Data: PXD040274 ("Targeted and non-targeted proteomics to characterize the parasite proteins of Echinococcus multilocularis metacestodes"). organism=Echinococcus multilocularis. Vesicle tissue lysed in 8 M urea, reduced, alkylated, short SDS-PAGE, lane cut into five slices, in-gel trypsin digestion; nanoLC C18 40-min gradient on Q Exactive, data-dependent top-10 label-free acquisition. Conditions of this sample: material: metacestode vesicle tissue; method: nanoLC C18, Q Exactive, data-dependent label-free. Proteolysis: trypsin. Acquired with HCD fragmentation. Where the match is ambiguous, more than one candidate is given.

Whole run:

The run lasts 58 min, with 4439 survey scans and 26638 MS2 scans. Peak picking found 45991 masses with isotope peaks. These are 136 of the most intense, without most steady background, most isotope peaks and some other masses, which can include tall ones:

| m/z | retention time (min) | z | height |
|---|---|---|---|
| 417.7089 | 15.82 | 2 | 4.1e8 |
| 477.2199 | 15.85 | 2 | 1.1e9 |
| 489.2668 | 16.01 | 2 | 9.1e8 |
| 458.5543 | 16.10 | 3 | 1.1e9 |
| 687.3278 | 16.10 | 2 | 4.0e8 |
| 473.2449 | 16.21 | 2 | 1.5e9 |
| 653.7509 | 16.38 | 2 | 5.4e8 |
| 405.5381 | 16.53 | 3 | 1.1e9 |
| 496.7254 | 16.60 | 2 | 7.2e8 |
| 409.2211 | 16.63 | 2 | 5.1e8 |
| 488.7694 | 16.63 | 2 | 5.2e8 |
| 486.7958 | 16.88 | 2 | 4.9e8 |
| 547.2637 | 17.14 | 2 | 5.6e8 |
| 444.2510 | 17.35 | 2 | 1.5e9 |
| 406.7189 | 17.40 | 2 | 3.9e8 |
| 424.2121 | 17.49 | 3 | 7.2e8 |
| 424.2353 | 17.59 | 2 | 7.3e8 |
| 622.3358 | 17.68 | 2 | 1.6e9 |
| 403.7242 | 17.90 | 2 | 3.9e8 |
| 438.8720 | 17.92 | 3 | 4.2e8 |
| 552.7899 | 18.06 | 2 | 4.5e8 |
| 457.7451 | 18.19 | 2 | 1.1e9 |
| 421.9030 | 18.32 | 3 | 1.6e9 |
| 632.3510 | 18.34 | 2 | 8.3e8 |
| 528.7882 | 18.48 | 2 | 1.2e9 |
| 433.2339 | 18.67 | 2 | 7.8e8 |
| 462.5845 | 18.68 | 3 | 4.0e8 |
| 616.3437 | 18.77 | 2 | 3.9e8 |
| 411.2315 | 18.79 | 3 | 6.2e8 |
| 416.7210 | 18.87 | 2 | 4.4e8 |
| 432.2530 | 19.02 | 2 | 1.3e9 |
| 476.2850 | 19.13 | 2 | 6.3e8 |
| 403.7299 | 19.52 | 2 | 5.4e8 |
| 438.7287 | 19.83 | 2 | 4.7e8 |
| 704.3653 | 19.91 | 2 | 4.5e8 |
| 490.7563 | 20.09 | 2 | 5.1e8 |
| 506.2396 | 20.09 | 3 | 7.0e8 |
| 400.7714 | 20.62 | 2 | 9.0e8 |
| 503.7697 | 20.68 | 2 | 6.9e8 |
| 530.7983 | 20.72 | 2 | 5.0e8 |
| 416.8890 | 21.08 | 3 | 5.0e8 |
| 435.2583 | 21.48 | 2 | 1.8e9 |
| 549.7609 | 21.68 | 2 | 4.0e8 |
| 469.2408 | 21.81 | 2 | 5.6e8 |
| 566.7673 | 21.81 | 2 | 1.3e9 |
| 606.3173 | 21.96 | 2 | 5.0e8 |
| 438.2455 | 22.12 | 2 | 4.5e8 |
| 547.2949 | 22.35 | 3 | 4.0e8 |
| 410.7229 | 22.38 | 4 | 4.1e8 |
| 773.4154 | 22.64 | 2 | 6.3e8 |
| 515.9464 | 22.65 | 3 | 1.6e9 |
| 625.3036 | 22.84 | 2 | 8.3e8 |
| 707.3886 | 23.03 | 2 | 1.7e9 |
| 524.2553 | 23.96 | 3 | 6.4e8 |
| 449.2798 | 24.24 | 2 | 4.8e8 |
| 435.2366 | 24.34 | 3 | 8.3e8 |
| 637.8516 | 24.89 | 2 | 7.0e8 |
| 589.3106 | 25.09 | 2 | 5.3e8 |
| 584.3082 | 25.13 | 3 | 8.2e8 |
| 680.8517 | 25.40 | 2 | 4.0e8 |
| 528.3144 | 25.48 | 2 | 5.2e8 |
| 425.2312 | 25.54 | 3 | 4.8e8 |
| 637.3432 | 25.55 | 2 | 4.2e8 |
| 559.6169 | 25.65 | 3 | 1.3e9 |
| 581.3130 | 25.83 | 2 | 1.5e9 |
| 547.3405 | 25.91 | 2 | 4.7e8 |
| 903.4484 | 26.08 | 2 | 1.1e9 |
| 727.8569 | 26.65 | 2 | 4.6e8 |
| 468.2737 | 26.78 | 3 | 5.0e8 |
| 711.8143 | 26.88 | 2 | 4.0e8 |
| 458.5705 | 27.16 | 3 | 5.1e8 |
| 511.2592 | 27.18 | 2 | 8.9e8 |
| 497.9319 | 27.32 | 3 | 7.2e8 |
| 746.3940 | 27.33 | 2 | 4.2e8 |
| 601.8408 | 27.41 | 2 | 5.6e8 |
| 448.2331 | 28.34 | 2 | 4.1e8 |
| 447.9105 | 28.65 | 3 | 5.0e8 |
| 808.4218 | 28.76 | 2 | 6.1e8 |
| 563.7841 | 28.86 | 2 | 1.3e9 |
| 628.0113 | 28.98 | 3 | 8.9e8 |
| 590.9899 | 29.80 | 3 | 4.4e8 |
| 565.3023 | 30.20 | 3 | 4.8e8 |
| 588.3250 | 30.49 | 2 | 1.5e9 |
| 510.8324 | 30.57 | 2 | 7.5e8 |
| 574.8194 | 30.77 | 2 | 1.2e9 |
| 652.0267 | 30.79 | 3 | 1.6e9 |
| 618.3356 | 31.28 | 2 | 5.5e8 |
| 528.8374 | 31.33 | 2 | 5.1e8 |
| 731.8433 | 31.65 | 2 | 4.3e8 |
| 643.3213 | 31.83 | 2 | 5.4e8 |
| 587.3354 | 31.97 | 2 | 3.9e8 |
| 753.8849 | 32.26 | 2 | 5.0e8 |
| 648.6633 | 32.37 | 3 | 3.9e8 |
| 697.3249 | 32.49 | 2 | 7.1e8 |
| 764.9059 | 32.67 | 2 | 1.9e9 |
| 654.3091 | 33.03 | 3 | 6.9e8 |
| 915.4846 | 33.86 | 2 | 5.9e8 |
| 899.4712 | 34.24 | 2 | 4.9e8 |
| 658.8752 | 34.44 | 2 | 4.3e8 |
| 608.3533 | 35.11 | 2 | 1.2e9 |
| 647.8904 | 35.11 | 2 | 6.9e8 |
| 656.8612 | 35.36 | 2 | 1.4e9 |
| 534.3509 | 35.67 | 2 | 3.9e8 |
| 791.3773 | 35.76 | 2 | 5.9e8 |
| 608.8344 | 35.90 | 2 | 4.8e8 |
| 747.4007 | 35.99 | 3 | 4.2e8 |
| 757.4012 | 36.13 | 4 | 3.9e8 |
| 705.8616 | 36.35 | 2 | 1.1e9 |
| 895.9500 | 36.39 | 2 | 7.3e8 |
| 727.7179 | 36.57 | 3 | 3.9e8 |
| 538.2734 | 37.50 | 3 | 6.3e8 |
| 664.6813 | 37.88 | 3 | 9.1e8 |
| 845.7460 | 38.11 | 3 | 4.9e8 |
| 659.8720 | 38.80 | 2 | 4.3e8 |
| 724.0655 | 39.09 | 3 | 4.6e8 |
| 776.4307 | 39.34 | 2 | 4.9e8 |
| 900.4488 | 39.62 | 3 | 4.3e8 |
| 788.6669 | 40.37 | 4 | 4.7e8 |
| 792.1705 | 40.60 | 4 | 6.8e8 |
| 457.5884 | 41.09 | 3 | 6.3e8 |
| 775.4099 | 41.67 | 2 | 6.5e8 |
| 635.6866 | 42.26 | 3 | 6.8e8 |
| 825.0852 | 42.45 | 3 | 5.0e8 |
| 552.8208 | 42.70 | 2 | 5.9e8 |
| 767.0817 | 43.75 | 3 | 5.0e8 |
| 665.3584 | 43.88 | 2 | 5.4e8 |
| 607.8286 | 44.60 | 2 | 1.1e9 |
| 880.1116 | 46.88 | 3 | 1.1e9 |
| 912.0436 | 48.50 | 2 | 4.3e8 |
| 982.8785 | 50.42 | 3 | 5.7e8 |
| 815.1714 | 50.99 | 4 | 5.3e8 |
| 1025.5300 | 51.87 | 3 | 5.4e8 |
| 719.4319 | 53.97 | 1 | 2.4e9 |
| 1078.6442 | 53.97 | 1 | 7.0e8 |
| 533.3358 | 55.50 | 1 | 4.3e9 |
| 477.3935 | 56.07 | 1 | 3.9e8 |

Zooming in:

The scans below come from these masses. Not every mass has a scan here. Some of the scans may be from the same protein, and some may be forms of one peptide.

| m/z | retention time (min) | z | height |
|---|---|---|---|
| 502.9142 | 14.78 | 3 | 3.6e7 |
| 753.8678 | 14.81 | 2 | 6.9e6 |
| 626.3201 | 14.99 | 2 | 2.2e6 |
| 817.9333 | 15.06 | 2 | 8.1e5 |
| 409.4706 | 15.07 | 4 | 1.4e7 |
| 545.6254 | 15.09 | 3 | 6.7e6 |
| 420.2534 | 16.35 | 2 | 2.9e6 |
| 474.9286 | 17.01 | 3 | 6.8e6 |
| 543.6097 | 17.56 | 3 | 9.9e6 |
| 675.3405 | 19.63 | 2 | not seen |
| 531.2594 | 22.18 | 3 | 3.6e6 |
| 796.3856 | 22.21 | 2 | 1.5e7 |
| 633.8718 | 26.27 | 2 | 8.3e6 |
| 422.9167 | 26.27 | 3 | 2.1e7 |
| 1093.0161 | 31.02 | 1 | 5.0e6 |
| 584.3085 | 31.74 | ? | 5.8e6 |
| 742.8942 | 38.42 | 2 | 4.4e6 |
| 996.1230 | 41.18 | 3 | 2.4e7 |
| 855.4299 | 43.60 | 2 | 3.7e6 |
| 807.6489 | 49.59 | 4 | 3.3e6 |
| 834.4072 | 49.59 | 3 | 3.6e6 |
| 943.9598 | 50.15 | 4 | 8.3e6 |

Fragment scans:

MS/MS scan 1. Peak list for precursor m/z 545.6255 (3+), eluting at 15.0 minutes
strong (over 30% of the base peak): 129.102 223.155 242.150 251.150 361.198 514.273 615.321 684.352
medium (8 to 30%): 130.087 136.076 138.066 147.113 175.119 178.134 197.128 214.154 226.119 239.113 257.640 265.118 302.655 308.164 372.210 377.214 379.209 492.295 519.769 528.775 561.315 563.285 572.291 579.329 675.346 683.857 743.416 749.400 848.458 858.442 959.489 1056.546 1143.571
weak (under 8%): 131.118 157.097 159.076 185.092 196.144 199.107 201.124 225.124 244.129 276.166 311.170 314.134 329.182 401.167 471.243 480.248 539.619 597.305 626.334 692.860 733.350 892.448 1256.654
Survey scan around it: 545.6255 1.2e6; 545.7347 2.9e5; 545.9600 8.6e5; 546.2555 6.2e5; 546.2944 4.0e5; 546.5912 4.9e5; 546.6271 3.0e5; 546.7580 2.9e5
Fragment annotation:
175.119  y(1)+
276.166  y(2)+
377.214  y(3)+
514.273  y(4)+
257.640  y(4)++
615.321  y(5)+
308.164  y(5)++
743.416  y(6)+
372.210  y(6)++
858.442  y(7)+
959.489  y(8)+
480.248  y(8)++
1056.546  y(9)+
528.775  y(9)++
1143.571  y(10)+
572.291  y(10)++
1256.654  y(11)+
692.860  y(12)++
749.400  y(13)++
251.150  b(2)+
379.209  b(3)+
492.295  b(4)+
579.329  b(5)+
892.448  b(8)+
597.305  y(5)-H2O+
471.243  y(8)-H2O++
519.769  y(9)-H2O++
563.285  y(10)-H2O++
683.857  y(12)-H2O++
684.352  y(12)-NH3++
361.198  b(3)-H2O+
561.315  b(5)-H2O+
223.155  a(2)+
539.619  parent-H2O+++
157.097  internal SP-CO
185.092  internal SP
199.107  internal PT
201.124  internal IS
214.154  internal LQ-CO
239.113  internal TH
242.150  internal LQ
244.129  internal DK
311.170  internal QIS-H2O
314.134  internal PTD
329.182  internal QIS
401.167  internal SPTD
Possible peptides:
- HLQISPTDKTHTTR [99%]
Source protein: Rho GTPase activating protein 12 (EmuJ_000976700, A0A068YBA2)

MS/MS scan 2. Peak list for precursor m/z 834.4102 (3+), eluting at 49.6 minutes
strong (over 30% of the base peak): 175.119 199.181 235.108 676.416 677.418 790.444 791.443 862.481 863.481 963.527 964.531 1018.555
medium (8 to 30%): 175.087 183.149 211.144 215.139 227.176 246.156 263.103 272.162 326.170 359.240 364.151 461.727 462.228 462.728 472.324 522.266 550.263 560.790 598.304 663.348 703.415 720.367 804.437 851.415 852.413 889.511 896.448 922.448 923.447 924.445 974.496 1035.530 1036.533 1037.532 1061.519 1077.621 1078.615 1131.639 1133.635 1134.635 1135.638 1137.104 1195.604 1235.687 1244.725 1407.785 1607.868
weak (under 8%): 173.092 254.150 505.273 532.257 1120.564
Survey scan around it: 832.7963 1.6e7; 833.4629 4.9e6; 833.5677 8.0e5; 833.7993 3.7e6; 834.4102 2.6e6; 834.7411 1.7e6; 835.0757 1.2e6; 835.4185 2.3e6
Fragment annotation:
703.415  y(6)+
790.444  y(7)+
889.511  y(8)+
1018.555  y(9)+
1131.639  y(10)+
1244.725  y(11)+
1407.785  y(12)+
1607.868  y(14)+
804.437  y(14)++
263.103  b(2)+
364.151  b(3)+
235.108  a(2)+
Possible peptides:
- DFTDSDNVAEYLIEVSSAELRK [90%]
Source protein: Rho GTPase activating protein 12 (EmuJ_000976700, A0A068YBA2)

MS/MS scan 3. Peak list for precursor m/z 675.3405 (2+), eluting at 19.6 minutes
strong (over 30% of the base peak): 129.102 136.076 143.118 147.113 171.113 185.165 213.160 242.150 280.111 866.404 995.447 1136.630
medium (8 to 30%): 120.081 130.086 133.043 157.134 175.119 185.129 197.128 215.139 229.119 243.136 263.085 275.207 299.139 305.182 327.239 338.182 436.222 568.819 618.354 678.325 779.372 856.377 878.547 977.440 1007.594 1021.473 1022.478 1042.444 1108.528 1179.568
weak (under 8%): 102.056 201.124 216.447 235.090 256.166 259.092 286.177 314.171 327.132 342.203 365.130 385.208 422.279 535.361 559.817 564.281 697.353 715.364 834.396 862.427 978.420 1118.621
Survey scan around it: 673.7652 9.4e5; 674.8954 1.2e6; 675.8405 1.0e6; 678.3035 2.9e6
Fragment annotation:
147.113  y(1)+
305.182  y(3)+
436.222  y(4)+
564.281  y(5)+
678.325  y(6)+
779.372  y(7)+
866.404  y(8)+
995.447  y(9)+
1108.528  y(10)+
1179.568  y(11)+
171.113  b(2)+
242.150  b(3)+
129.102  y(1)-H2O+
130.086  y(1)-NH3+
201.124  y(2)-NH3+
977.440  y(9)-H2O+
978.420  y(9)-NH3+
143.118  a(2)+
256.166  internal AAL
314.171  internal ALE
385.208  internal AALE
102.056  immonium E
Possible peptides:
- VAALESTNQMSAK [99%]
Source protein: Rho GTPase activating protein 12 (EmuJ_000976700, A0A068YBA2)

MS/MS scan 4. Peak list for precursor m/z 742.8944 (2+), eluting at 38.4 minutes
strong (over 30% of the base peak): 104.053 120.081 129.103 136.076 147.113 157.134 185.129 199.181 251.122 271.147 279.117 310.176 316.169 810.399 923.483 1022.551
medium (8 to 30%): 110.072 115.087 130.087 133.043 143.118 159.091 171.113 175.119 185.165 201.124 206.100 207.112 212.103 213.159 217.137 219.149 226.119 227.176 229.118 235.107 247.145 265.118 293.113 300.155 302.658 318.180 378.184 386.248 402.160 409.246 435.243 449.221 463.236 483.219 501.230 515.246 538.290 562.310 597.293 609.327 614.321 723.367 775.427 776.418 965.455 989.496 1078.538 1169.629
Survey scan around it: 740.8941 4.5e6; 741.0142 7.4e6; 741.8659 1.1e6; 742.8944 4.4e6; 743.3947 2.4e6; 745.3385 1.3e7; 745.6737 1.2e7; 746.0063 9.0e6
Fragment annotation:
147.113  y(1)+
310.176  y(2)+
409.246  y(3)+
538.290  y(4)+
609.327  y(5)+
723.367  y(6)+
810.399  y(7)+
923.483  y(8)+
1022.551  y(9)+
1169.629  y(10)+
185.129  b(2)+
316.169  b(3)+
463.236  b(4)+
562.310  b(5)+
129.103  y(1)-H2O+
130.087  y(1)-NH3+
157.134  a(2)+
435.243  a(4)+
185.165  internal VI-CO
201.124  internal IS
213.159  internal VI
219.149  internal FV-CO
229.118  internal EV
247.145  internal FV
251.122  internal MF-CO
279.117  internal MF
300.155  internal AEV
378.184  internal MFV
402.160  internal SNAE
104.053  immonium M
120.081  immonium F
136.076  immonium Y
Possible peptides:
- AIMFVISNAEVYK [99%]
Source protein: Nascent polypeptide associated complex subunit (EmuJ_001007300, A0A068YCS1)

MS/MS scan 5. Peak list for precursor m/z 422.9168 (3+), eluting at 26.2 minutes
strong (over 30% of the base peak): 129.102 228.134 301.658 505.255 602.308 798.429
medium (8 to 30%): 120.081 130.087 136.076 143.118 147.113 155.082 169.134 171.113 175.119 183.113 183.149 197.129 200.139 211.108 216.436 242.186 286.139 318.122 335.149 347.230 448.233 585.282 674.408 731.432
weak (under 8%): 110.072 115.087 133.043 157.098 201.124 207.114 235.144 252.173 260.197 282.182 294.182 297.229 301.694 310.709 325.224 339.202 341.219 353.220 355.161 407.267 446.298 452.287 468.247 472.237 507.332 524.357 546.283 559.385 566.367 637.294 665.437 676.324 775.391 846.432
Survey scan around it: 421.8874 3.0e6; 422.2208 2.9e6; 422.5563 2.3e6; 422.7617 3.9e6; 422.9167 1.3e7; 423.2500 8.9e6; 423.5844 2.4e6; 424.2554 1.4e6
Fragment annotation:
175.119  y(1)+
335.149  y(2)+
448.233  y(3)+
505.255  y(4)+
602.308  y(5)+
301.658  y(5)++
798.429  y(7)+
228.134  b(2)+
341.219  b(3)+
566.367  b(5)+
665.437  b(6)+
318.122  y(2)-NH3+
585.282  y(5)-NH3+
211.108  b(2)-NH3+
452.287  b(4)-NH3+
200.139  a(2)+
155.082  internal PG
169.134  internal PV-CO
197.129  internal PV
242.186  internal LK
294.182  internal PVP
325.224  internal KPV
133.043  immonium C(cam)
Possible peptides:
- LNLKPVPGIC[Carbamidomethyl]R [99%]
Source protein: Nascent polypeptide associated complex subunit (EmuJ_001007300, A0A068YCS1)
Probable second peptide in the scan: LGDIVSIK (2+), giving y(1)+ 147.113, b(2)+ 171.113, y(2)+ 260.197, b(3)+ 286.139, y(3)+ 347.230, y(4)+ 446.298, y(5)+ 559.385, y(6)+ 674.408, y(7)+ 731.432

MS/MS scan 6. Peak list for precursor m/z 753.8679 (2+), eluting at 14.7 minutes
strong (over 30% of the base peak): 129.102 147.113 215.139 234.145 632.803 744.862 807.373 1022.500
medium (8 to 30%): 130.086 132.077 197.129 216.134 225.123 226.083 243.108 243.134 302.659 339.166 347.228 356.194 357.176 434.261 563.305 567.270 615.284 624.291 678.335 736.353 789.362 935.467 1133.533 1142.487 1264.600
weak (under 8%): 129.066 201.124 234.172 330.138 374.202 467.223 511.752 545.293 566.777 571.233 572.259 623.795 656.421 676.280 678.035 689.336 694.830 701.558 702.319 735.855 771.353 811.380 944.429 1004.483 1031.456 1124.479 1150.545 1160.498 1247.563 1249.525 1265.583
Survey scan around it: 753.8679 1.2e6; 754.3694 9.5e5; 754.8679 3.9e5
Fragment annotation:
147.113  y(1)+
234.145  y(2)+
347.228  y(3)+
434.261  y(4)+
563.305  y(5)+
678.335  y(6)+
807.373  y(7)+
935.467  y(8)+
1022.500  y(9)+
511.752  y(9)++
1150.545  y(10)+
1264.600  y(11)+
632.803  y(11)++
243.134  b(2)+
357.176  b(3)+
944.429  b(8)+
1160.498  b(10)+
129.102  y(1)-H2O+
130.086  y(1)-NH3+
216.134  y(2)-H2O+
545.293  y(5)-H2O+
789.362  y(7)-H2O+
1004.483  y(9)-H2O+
1133.533  y(10)-NH3+
566.777  y(10)-H2O++
567.270  y(10)-NH3++
1247.563  y(11)-NH3+
623.795  y(11)-H2O++
624.291  y(11)-NH3++
225.123  b(2)-H2O+
339.166  b(3)-H2O+
467.223  b(4)-H2O+
1142.487  b(10)-H2O+
215.139  a(2)+
744.862  parent-H2O++
201.124  internal SI
243.108  internal NQ
330.138  internal NQS
356.194  internal INQ
Possible peptides:
- EINQSKEDESISK [99%]
Source protein: Nascent polypeptide associated complex subunit (EmuJ_001007300, A0A068YCS1)

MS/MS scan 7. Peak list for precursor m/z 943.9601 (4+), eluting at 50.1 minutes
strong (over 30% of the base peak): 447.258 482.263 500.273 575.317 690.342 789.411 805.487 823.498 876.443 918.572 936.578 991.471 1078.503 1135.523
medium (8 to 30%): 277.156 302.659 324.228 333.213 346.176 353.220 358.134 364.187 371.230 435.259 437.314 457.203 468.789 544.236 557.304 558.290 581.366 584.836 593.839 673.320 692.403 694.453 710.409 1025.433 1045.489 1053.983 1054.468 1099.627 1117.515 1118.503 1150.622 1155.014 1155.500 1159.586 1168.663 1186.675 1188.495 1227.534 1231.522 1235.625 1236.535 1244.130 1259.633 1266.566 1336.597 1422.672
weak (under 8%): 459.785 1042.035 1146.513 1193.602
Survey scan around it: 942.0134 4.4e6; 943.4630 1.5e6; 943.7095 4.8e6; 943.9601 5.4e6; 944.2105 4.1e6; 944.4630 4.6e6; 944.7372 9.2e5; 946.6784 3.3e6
Fragment annotation:
333.213  y(3)+
447.258  y(4)+
575.317  y(5)+
690.342  y(6)+
789.411  y(7)+
876.443  y(8)+
991.471  y(9)+
1078.503  y(10)+
1135.523  y(11)+
1266.566  y(12)+
1053.983  y(19)++
1155.014  y(21)++
1236.535  y(22)++
1336.597  y(24)++
371.230  b(3)+
500.273  b(4)+
710.409  b(6)+
823.498  b(7)+
936.578  b(8)+
468.789  b(8)++
1186.675  b(10)+
593.839  b(10)++
1042.035  b(17)++
557.304  y(5)-H2O+
558.290  y(5)-NH3+
673.320  y(6)-NH3+
1117.515  y(11)-H2O+
1118.503  y(11)-NH3+
1227.534  y(22)-H2O++
353.220  b(3)-H2O+
482.263  b(4)-H2O+
692.403  b(6)-H2O+
805.487  b(7)-H2O+
918.572  b(8)-H2O+
459.785  b(8)-H2O++
1168.663  b(10)-H2O+
584.836  b(10)-H2O++
1193.602  b(20)-H2O++
1244.130  b(21)-H2O++
277.156  internal LY
324.228  internal PLL
346.176  internal LYS-H2O
358.134  internal DQN
364.187  internal LYS
437.314  internal PLLL
457.203  internal VDQN
Possible peptides:
- ELKEPLLLYSLYSDFRDFSSTMGSDSVDQNVSK with an M+2 precursor [99%]
Source protein: Rho GTPase activating protein 12 (EmuJ_000976700, A0A068YBA2)

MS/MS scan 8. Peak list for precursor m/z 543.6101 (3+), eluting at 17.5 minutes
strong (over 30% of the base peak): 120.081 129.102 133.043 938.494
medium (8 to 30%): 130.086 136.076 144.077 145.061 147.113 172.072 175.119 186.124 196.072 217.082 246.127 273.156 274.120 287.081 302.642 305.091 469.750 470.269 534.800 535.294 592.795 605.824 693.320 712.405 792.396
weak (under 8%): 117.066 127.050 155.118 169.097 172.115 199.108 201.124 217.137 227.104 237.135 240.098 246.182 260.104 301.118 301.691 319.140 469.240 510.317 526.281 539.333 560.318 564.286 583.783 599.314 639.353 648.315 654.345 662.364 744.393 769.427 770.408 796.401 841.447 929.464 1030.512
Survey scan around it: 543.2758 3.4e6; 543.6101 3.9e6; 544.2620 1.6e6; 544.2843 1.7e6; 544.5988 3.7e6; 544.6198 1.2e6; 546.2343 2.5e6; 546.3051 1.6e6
Fragment annotation:
147.113  y(1)+
246.182  y(2)+
470.269  y(4)+
599.314  y(5)+
712.405  y(6)+
841.447  y(7)+
938.494  y(8)+
469.750  y(8)++
605.824  y(11)++
662.364  y(12)++
145.061  b(2)+
305.091  b(3)+
129.102  y(1)-H2O+
130.086  y(1)-NH3+
127.050  b(2)-H2O+
287.081  b(3)-H2O+
117.066  a(2)+
273.156  internal SGK
693.320  internal PELESH
133.043  immonium C(cam)
Possible peptides:
- GSC[Carbamidomethyl]ISGKPELESHVK with an M+1 precursor [99%]
Source protein: Rho GTPase activating protein 12 (EmuJ_000976700, A0A068YBA2)

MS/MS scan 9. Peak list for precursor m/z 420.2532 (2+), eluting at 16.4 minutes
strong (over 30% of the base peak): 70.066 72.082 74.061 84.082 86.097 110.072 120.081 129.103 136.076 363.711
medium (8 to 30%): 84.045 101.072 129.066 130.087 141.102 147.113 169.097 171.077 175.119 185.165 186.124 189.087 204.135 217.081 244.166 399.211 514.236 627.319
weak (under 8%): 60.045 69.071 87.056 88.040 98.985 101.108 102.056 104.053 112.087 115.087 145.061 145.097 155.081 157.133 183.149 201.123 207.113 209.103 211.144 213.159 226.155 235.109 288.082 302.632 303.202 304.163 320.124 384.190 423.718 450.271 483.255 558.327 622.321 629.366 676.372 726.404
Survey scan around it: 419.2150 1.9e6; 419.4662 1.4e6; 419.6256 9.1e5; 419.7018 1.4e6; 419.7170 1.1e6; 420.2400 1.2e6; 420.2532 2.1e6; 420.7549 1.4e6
Fragment annotation:
147.113  y(1)+
244.166  y(2)+
558.327  y(5)+
629.366  y(6)+
363.711  y(7)++
211.144  b(2)+
129.103  y(1)-H2O+
130.087  y(1)-NH3+
226.155  y(2)-H2O+
676.372  b(7)-NH3+
183.149  a(2)+
384.190  internal PASQ
483.255  internal PASQV
60.045  immonium S
70.066  immonium P
72.082  immonium V
84.045  immonium Q-NH3
84.082  immonium K-NH3
86.097  immonium L/I
101.072  immonium Q
101.108  immonium K
Possible peptides:
- IPASQVPK [99%]
Source protein: Spliceosome-associated-protein 114 (saph, Q9GP35)

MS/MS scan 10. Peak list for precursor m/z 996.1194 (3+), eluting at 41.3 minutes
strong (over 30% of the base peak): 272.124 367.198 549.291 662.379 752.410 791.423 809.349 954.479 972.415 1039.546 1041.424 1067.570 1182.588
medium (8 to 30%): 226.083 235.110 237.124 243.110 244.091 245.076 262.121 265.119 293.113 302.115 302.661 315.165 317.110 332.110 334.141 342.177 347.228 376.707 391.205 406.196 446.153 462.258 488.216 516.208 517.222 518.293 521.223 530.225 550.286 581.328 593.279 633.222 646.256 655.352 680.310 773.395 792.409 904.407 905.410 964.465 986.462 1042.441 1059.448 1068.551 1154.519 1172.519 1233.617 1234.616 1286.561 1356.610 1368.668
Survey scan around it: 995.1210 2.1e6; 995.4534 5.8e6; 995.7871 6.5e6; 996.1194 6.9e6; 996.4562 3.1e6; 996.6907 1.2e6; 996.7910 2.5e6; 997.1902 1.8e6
Fragment annotation:
347.228  y(3)+
462.258  y(4)+
549.291  y(5)+
662.379  y(6)+
791.423  y(7)+
954.479  y(8)+
1067.570  y(9)+
1182.588  y(10)+
1368.668  y(11)+
243.110  b(2)+
342.177  b(3)+
593.279  b(5)+
680.310  b(6)+
809.349  b(7)+
972.415  b(8)+
1059.448  b(9)+
530.225  b(9)++
1172.519  b(10)+
1286.561  b(11)+
773.395  y(7)-H2O+
226.083  b(2)-NH3+
1041.424  b(9)-H2O+
1042.441  b(9)-NH3+
521.223  b(9)-H2O++
1154.519  b(10)-H2O+
245.076  internal DE
265.119  internal EY-CO
293.113  internal EY
302.115  internal WD
315.165  internal SLN
317.110  internal NSD
332.110  internal SDE
406.196  internal IYE
446.153  internal NSDE
Possible peptides:
- NQVNHSEYSLNSDEWDIYELSDSLK with an M+1 precursor [99%]
Source protein: Rho GTPase activating protein 12 (EmuJ_000976700, A0A068YBA2)

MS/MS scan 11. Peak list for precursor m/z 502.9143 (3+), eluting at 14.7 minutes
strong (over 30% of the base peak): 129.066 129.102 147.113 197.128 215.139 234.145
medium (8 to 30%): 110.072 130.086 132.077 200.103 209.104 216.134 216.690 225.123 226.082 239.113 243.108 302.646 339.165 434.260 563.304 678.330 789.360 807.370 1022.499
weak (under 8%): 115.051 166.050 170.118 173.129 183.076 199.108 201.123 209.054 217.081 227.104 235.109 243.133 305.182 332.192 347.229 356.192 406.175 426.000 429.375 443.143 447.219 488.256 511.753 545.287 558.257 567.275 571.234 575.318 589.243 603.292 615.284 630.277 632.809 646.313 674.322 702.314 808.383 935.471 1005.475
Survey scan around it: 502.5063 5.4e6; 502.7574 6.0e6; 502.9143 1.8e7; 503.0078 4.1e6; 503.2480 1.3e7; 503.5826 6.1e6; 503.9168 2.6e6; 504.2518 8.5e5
Same neutral mass as scan 6, in a different charge state and at about the same time. The peaks in common include scan 6's y(4)+, y(5)+, y(6)+, y(7)+, y(8)+, y(9)+, y(9)++ and y(11)++.
Fragment annotation:
147.113  y(1)+
234.145  y(2)+
347.229  y(3)+
434.260  y(4)+
563.304  y(5)+
678.330  y(6)+
807.370  y(7)+
935.471  y(8)+
1022.499  y(9)+
511.753  y(9)++
632.809  y(11)++
243.133  b(2)+
129.102  y(1)-H2O+
130.086  y(1)-NH3+
216.134  y(2)-H2O+
789.360  y(7)-H2O+
1005.475  y(9)-NH3+
567.275  y(10)-NH3++
225.123  b(2)-H2O+
339.165  b(3)-H2O+
215.139  a(2)+
173.129  internal SI-CO
201.123  internal SI
217.081  internal ES
243.108  internal NQ
356.192  internal INQ
Possible peptides:
- EINQSKEDESISK [99%]
Source protein: Nascent polypeptide associated complex subunit (EmuJ_001007300, A0A068YCS1)

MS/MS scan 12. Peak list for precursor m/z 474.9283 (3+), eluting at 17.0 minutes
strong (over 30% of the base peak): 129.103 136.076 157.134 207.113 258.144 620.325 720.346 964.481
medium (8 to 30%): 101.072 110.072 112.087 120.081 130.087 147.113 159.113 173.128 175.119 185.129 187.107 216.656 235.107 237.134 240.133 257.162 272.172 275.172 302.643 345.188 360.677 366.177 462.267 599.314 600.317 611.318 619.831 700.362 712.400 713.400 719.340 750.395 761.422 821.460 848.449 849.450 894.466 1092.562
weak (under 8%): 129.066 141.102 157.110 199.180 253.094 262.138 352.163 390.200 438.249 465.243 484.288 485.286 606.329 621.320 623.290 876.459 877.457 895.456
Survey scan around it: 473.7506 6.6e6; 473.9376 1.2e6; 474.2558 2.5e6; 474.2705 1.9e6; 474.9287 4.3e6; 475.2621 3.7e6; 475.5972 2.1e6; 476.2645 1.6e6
Fragment annotation:
147.113  y(1)+
275.172  y(2)+
390.200  y(3)+
700.362  y(6)+
894.466  y(8)+
619.831  y(11)++
185.129  b(2)+
129.103  y(1)-H2O+
130.087  y(1)-NH3+
257.162  y(2)-H2O+
258.144  y(2)-NH3+
876.459  y(8)-H2O+
611.318  y(11)-NH3++
157.134  a(2)+
345.188  internal STR
101.072  immonium Q
112.087  immonium R-NH3
Possible peptides:
- ALSTRPPPNVDQK [99%]
Source protein: Rho GTPase activating protein 12 (EmuJ_000976700, A0A068YBA2)

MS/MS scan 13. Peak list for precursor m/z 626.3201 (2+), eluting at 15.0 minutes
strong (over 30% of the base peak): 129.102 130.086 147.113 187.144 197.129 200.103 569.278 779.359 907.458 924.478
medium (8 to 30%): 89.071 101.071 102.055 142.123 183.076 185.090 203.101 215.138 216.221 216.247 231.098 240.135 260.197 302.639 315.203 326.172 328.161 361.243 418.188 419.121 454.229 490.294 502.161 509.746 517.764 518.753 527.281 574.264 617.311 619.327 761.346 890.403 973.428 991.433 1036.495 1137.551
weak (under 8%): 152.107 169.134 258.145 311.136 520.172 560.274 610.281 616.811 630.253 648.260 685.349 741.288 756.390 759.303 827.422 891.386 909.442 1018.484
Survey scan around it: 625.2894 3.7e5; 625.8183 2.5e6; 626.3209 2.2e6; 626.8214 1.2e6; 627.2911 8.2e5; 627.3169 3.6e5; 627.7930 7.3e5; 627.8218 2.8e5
Fragment annotation:
147.113  y(1)+
315.203  y(3)+
527.281  y(5)+
685.349  y(7)+
756.390  y(8)+
827.422  y(9)+
924.478  y(10)+
200.103  b(2)+
328.161  b(3)+
129.102  y(1)-H2O+
130.086  y(1)-NH3+
907.458  y(10)-NH3+
454.229  y(10)-NH3++
517.764  y(11)-H2O++
183.076  b(2)-NH3+
311.136  b(3)-NH3+
617.311  parent-H2O++
240.135  internal PAA
101.071  immonium Q
Possible peptides:
- AQQPAAASPDPAK [99%]
Source protein: Rho GTPase activating protein 12 (EmuJ_000976700, A0A068YBA2)
Probable second peptide in the scan: ITEKC[Carbamidomethyl]EETIK (2+), giving b(2)+ 215.138, y(2)+ 260.197, y(3)+ 361.243, y(5)+ 619.327, b(6)+ 761.346, y(6)+ 779.359, b(8)+ 991.433, y(8)+ 1036.495, y(9)+ 1137.551

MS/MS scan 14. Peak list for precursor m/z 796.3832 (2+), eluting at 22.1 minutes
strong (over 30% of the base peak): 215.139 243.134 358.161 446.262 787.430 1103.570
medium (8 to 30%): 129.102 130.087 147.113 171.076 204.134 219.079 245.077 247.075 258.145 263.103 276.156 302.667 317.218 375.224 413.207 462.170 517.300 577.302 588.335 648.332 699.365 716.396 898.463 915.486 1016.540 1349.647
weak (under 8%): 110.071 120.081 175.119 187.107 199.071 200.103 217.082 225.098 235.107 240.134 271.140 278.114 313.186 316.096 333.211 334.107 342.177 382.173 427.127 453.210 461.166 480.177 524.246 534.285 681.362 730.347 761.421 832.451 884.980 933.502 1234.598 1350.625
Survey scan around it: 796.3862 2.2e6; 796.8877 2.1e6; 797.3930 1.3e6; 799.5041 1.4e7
Fragment annotation:
147.113  y(1)+
276.156  y(2)+
375.224  y(3)+
446.262  y(4)+
517.300  y(5)+
588.335  y(6)+
716.396  y(7)+
787.430  y(8)+
915.486  y(9)+
1016.540  y(10)+
1103.570  y(11)+
1349.647  y(13)+
243.134  b(2)+
358.161  b(3)+
129.102  y(1)-H2O+
130.087  y(1)-NH3+
258.145  y(2)-H2O+
699.365  y(7)-NH3+
898.463  y(9)-NH3+
215.139  a(2)+
200.103  internal QA
217.082  internal ED-CO
219.079  internal MS
245.077  internal ED
247.075  internal DM
271.140  internal AQA
313.186  internal AAAV
316.096  internal DMS-H2O
334.107  internal DMS
342.177  internal AQAA
Possible peptides:
- IEDMSTQAQAAAVEK [99%]
Source protein: Nascent polypeptide associated complex subunit (EmuJ_001007300, A0A068YCS1)

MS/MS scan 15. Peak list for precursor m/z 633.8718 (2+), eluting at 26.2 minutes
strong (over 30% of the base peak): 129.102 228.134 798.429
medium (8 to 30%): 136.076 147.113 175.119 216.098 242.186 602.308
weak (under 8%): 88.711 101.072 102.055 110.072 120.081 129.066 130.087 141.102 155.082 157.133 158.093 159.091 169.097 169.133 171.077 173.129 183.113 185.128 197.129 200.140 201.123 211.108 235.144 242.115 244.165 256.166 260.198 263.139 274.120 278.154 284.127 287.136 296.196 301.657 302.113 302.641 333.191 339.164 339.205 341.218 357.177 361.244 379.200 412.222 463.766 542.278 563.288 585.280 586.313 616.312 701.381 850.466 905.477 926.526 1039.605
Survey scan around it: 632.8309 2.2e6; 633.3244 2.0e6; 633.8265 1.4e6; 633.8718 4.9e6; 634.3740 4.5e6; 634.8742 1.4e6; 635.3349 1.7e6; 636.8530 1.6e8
The same neutral mass as scan 5, at another charge and at about the same time. The peaks in common include scan 5's b(2)+, b(3)+, y(1)+, y(5)+, y(5)++ and y(7)+.
Fragment annotation:
175.119  y(1)+
602.308  y(5)+
301.657  y(5)++
701.381  y(6)+
798.429  y(7)+
926.526  y(8)+
463.766  y(8)++
1039.605  y(9)+
228.134  b(2)+
341.218  b(3)+
158.093  y(1)-NH3+
585.280  y(5)-NH3+
211.108  b(2)-NH3+
200.140  a(2)+
155.082  internal PG
169.133  internal PV-CO
197.129  internal PV
242.186  internal LK
274.120  internal IC[Carbamidomethyl]
Possible peptides:
- LNLKPVPGIC[Carbamidomethyl]R [99%]
Source protein: Nascent polypeptide associated complex subunit (EmuJ_001007300, A0A068YCS1)

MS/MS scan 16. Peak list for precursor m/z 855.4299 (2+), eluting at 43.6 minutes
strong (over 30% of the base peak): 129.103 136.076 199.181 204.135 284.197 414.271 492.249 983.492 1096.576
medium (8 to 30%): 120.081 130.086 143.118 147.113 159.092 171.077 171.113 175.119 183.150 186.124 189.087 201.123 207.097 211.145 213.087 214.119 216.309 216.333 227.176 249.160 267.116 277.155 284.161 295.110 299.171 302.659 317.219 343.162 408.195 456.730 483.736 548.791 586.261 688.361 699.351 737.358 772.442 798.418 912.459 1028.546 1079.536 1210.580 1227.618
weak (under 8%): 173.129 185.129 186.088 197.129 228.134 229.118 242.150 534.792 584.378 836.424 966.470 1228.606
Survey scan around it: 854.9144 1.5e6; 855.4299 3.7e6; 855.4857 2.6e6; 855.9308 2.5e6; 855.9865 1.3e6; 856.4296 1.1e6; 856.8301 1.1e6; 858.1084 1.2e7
Fragment annotation:
207.097  y(2)+
586.261  b(5)+
798.418  b(7)+
912.459  b(8)+
456.730  b(8)++
983.492  b(9)+
492.249  b(9)++
1096.576  b(10)+
548.791  b(10)++
1227.618  b(11)+
189.087  y(2)-H2O+
966.470  b(9)-NH3+
483.736  b(9)-NH3++
1210.580  b(11)-NH3+
299.171  internal NAI
343.162  internal NDI
408.195  internal IMY
136.076  immonium Y
Possible peptides:
- KNNNDIVNAIMYLST [99%]
Source protein: Nascent polypeptide associated complex subunit (EmuJ_001007300, A0A068YCS1)

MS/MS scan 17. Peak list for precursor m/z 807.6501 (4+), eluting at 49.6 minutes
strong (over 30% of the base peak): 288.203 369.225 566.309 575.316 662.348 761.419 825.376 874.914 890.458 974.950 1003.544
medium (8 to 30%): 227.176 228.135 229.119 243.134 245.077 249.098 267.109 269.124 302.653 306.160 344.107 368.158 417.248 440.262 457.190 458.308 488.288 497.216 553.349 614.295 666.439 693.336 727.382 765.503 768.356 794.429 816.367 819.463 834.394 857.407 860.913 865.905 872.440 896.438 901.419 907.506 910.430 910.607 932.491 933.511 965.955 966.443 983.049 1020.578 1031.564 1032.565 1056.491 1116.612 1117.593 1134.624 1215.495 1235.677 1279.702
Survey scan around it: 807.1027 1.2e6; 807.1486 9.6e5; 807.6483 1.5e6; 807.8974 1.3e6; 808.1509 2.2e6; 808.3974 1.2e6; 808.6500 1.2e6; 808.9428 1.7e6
Fragment annotation:
288.203  y(2)+
417.248  y(3)+
488.288  y(4)+
575.316  y(5)+
662.348  y(6)+
761.419  y(7)+
890.458  y(8)+
1003.544  y(9)+
1116.612  y(10)+
1279.702  y(11)+
834.394  y(22)+++
267.109  b(2)+
368.158  b(3)+
614.295  b(5)+
727.382  b(6)+
768.356  b(13)++
825.376  b(14)++
874.914  b(15)++
910.430  b(16)++
974.950  b(17)++
1056.491  b(18)++
872.440  y(8)-H2O+
249.098  b(2)-H2O+
497.216  b(4)-H2O+
816.367  b(14)-H2O++
865.905  b(15)-H2O++
901.419  b(16)-H2O++
965.955  b(17)-H2O++
966.443  b(17)-NH3++
227.176  internal LI
229.119  internal EV
243.134  internal IE
Possible peptides:
- EHTFVLKDFTDSDNVAEYLIEVSSAELR [99%]
Source protein: Rho GTPase activating protein 12 (EmuJ_000976700, A0A068YBA2)

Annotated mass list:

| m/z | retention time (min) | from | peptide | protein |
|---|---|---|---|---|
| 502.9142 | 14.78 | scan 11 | EINQSKEDESISK | Nascent polypeptide associated complex subunit (A0A068YCS1) |
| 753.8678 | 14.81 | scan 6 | EINQSKEDESISK | Nascent polypeptide associated complex subunit (A0A068YCS1) |
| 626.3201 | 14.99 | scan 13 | AQQPAAASPDPAK | Rho GTPase activating protein 12 (A0A068YBA2) |
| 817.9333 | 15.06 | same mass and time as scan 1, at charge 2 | HLQISPTDKTHTTR | Rho GTPase activating protein 12 (A0A068YBA2) |
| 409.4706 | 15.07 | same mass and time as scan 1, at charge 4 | HLQISPTDKTHTTR | Rho GTPase activating protein 12 (A0A068YBA2) |
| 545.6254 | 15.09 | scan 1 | HLQISPTDKTHTTR | Rho GTPase activating protein 12 (A0A068YBA2) |
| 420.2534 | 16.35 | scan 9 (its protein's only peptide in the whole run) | IPASQVPK | saph (rests on one peptide) |
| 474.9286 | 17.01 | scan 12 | ALSTRPPPNVDQK | Rho GTPase activating protein 12 (A0A068YBA2) |
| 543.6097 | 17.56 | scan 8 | GSC[Carbamidomethyl]ISGKPELESHVK with an M+1 precursor | Rho GTPase activating protein 12 (A0A068YBA2) |
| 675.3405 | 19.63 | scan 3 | VAALESTNQMSAK | Rho GTPase activating protein 12 (A0A068YBA2) |
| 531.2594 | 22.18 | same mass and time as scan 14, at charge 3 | IEDMSTQAQAAAVEK | Nascent polypeptide associated complex subunit (A0A068YCS1) |
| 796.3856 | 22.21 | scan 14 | IEDMSTQAQAAAVEK | Nascent polypeptide associated complex subunit (A0A068YCS1) |
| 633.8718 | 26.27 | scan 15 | LNLKPVPGIC[Carbamidomethyl]R | Nascent polypeptide associated complex subunit (A0A068YCS1) |
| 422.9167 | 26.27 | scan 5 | LNLKPVPGIC[Carbamidomethyl]R | Nascent polypeptide associated complex subunit (A0A068YCS1) |
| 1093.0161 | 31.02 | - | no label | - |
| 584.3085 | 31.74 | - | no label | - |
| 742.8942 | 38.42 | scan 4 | AIMFVISNAEVYK | Nascent polypeptide associated complex subunit (A0A068YCS1) |
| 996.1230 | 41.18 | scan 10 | NQVNHSEYSLNSDEWDIYELSDSLK with an M+1 precursor | Rho GTPase activating protein 12 (A0A068YBA2) |
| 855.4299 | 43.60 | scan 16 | KNNNDIVNAIMYLST | Nascent polypeptide associated complex subunit (A0A068YCS1) |
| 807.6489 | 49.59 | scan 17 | EHTFVLKDFTDSDNVAEYLIEVSSAELR | Rho GTPase activating protein 12 (A0A068YBA2) |
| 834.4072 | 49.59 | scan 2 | DFTDSDNVAEYLIEVSSAELRK | Rho GTPase activating protein 12 (A0A068YBA2) |
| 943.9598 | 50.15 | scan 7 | ELKEPLLLYSLYSDFRDFSSTMGSDSVDQNVSK with an M+2 precursor | Rho GTPase activating protein 12 (A0A068YBA2) |

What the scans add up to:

- Scans 1, 2, 3, 7, 8, 10, 12, 13 and 17: 9 peptides of Rho GTPase activating protein 12 (EmuJ_000976700, A0A068YBA2). These scans cover residues 336-348, 375-432, 454-466, 547-571, 576-608 and 634-646 of its 787 residues.
- Scans 4, 5, 6, 11, 14, 15 and 16: 5 peptides of Nascent polypeptide associated complex subunit (EmuJ_001007300, A0A068YCS1). These scans cover residues 69-79, 87-99, 114-128, 140-152 and 194-208 of its 208 residues.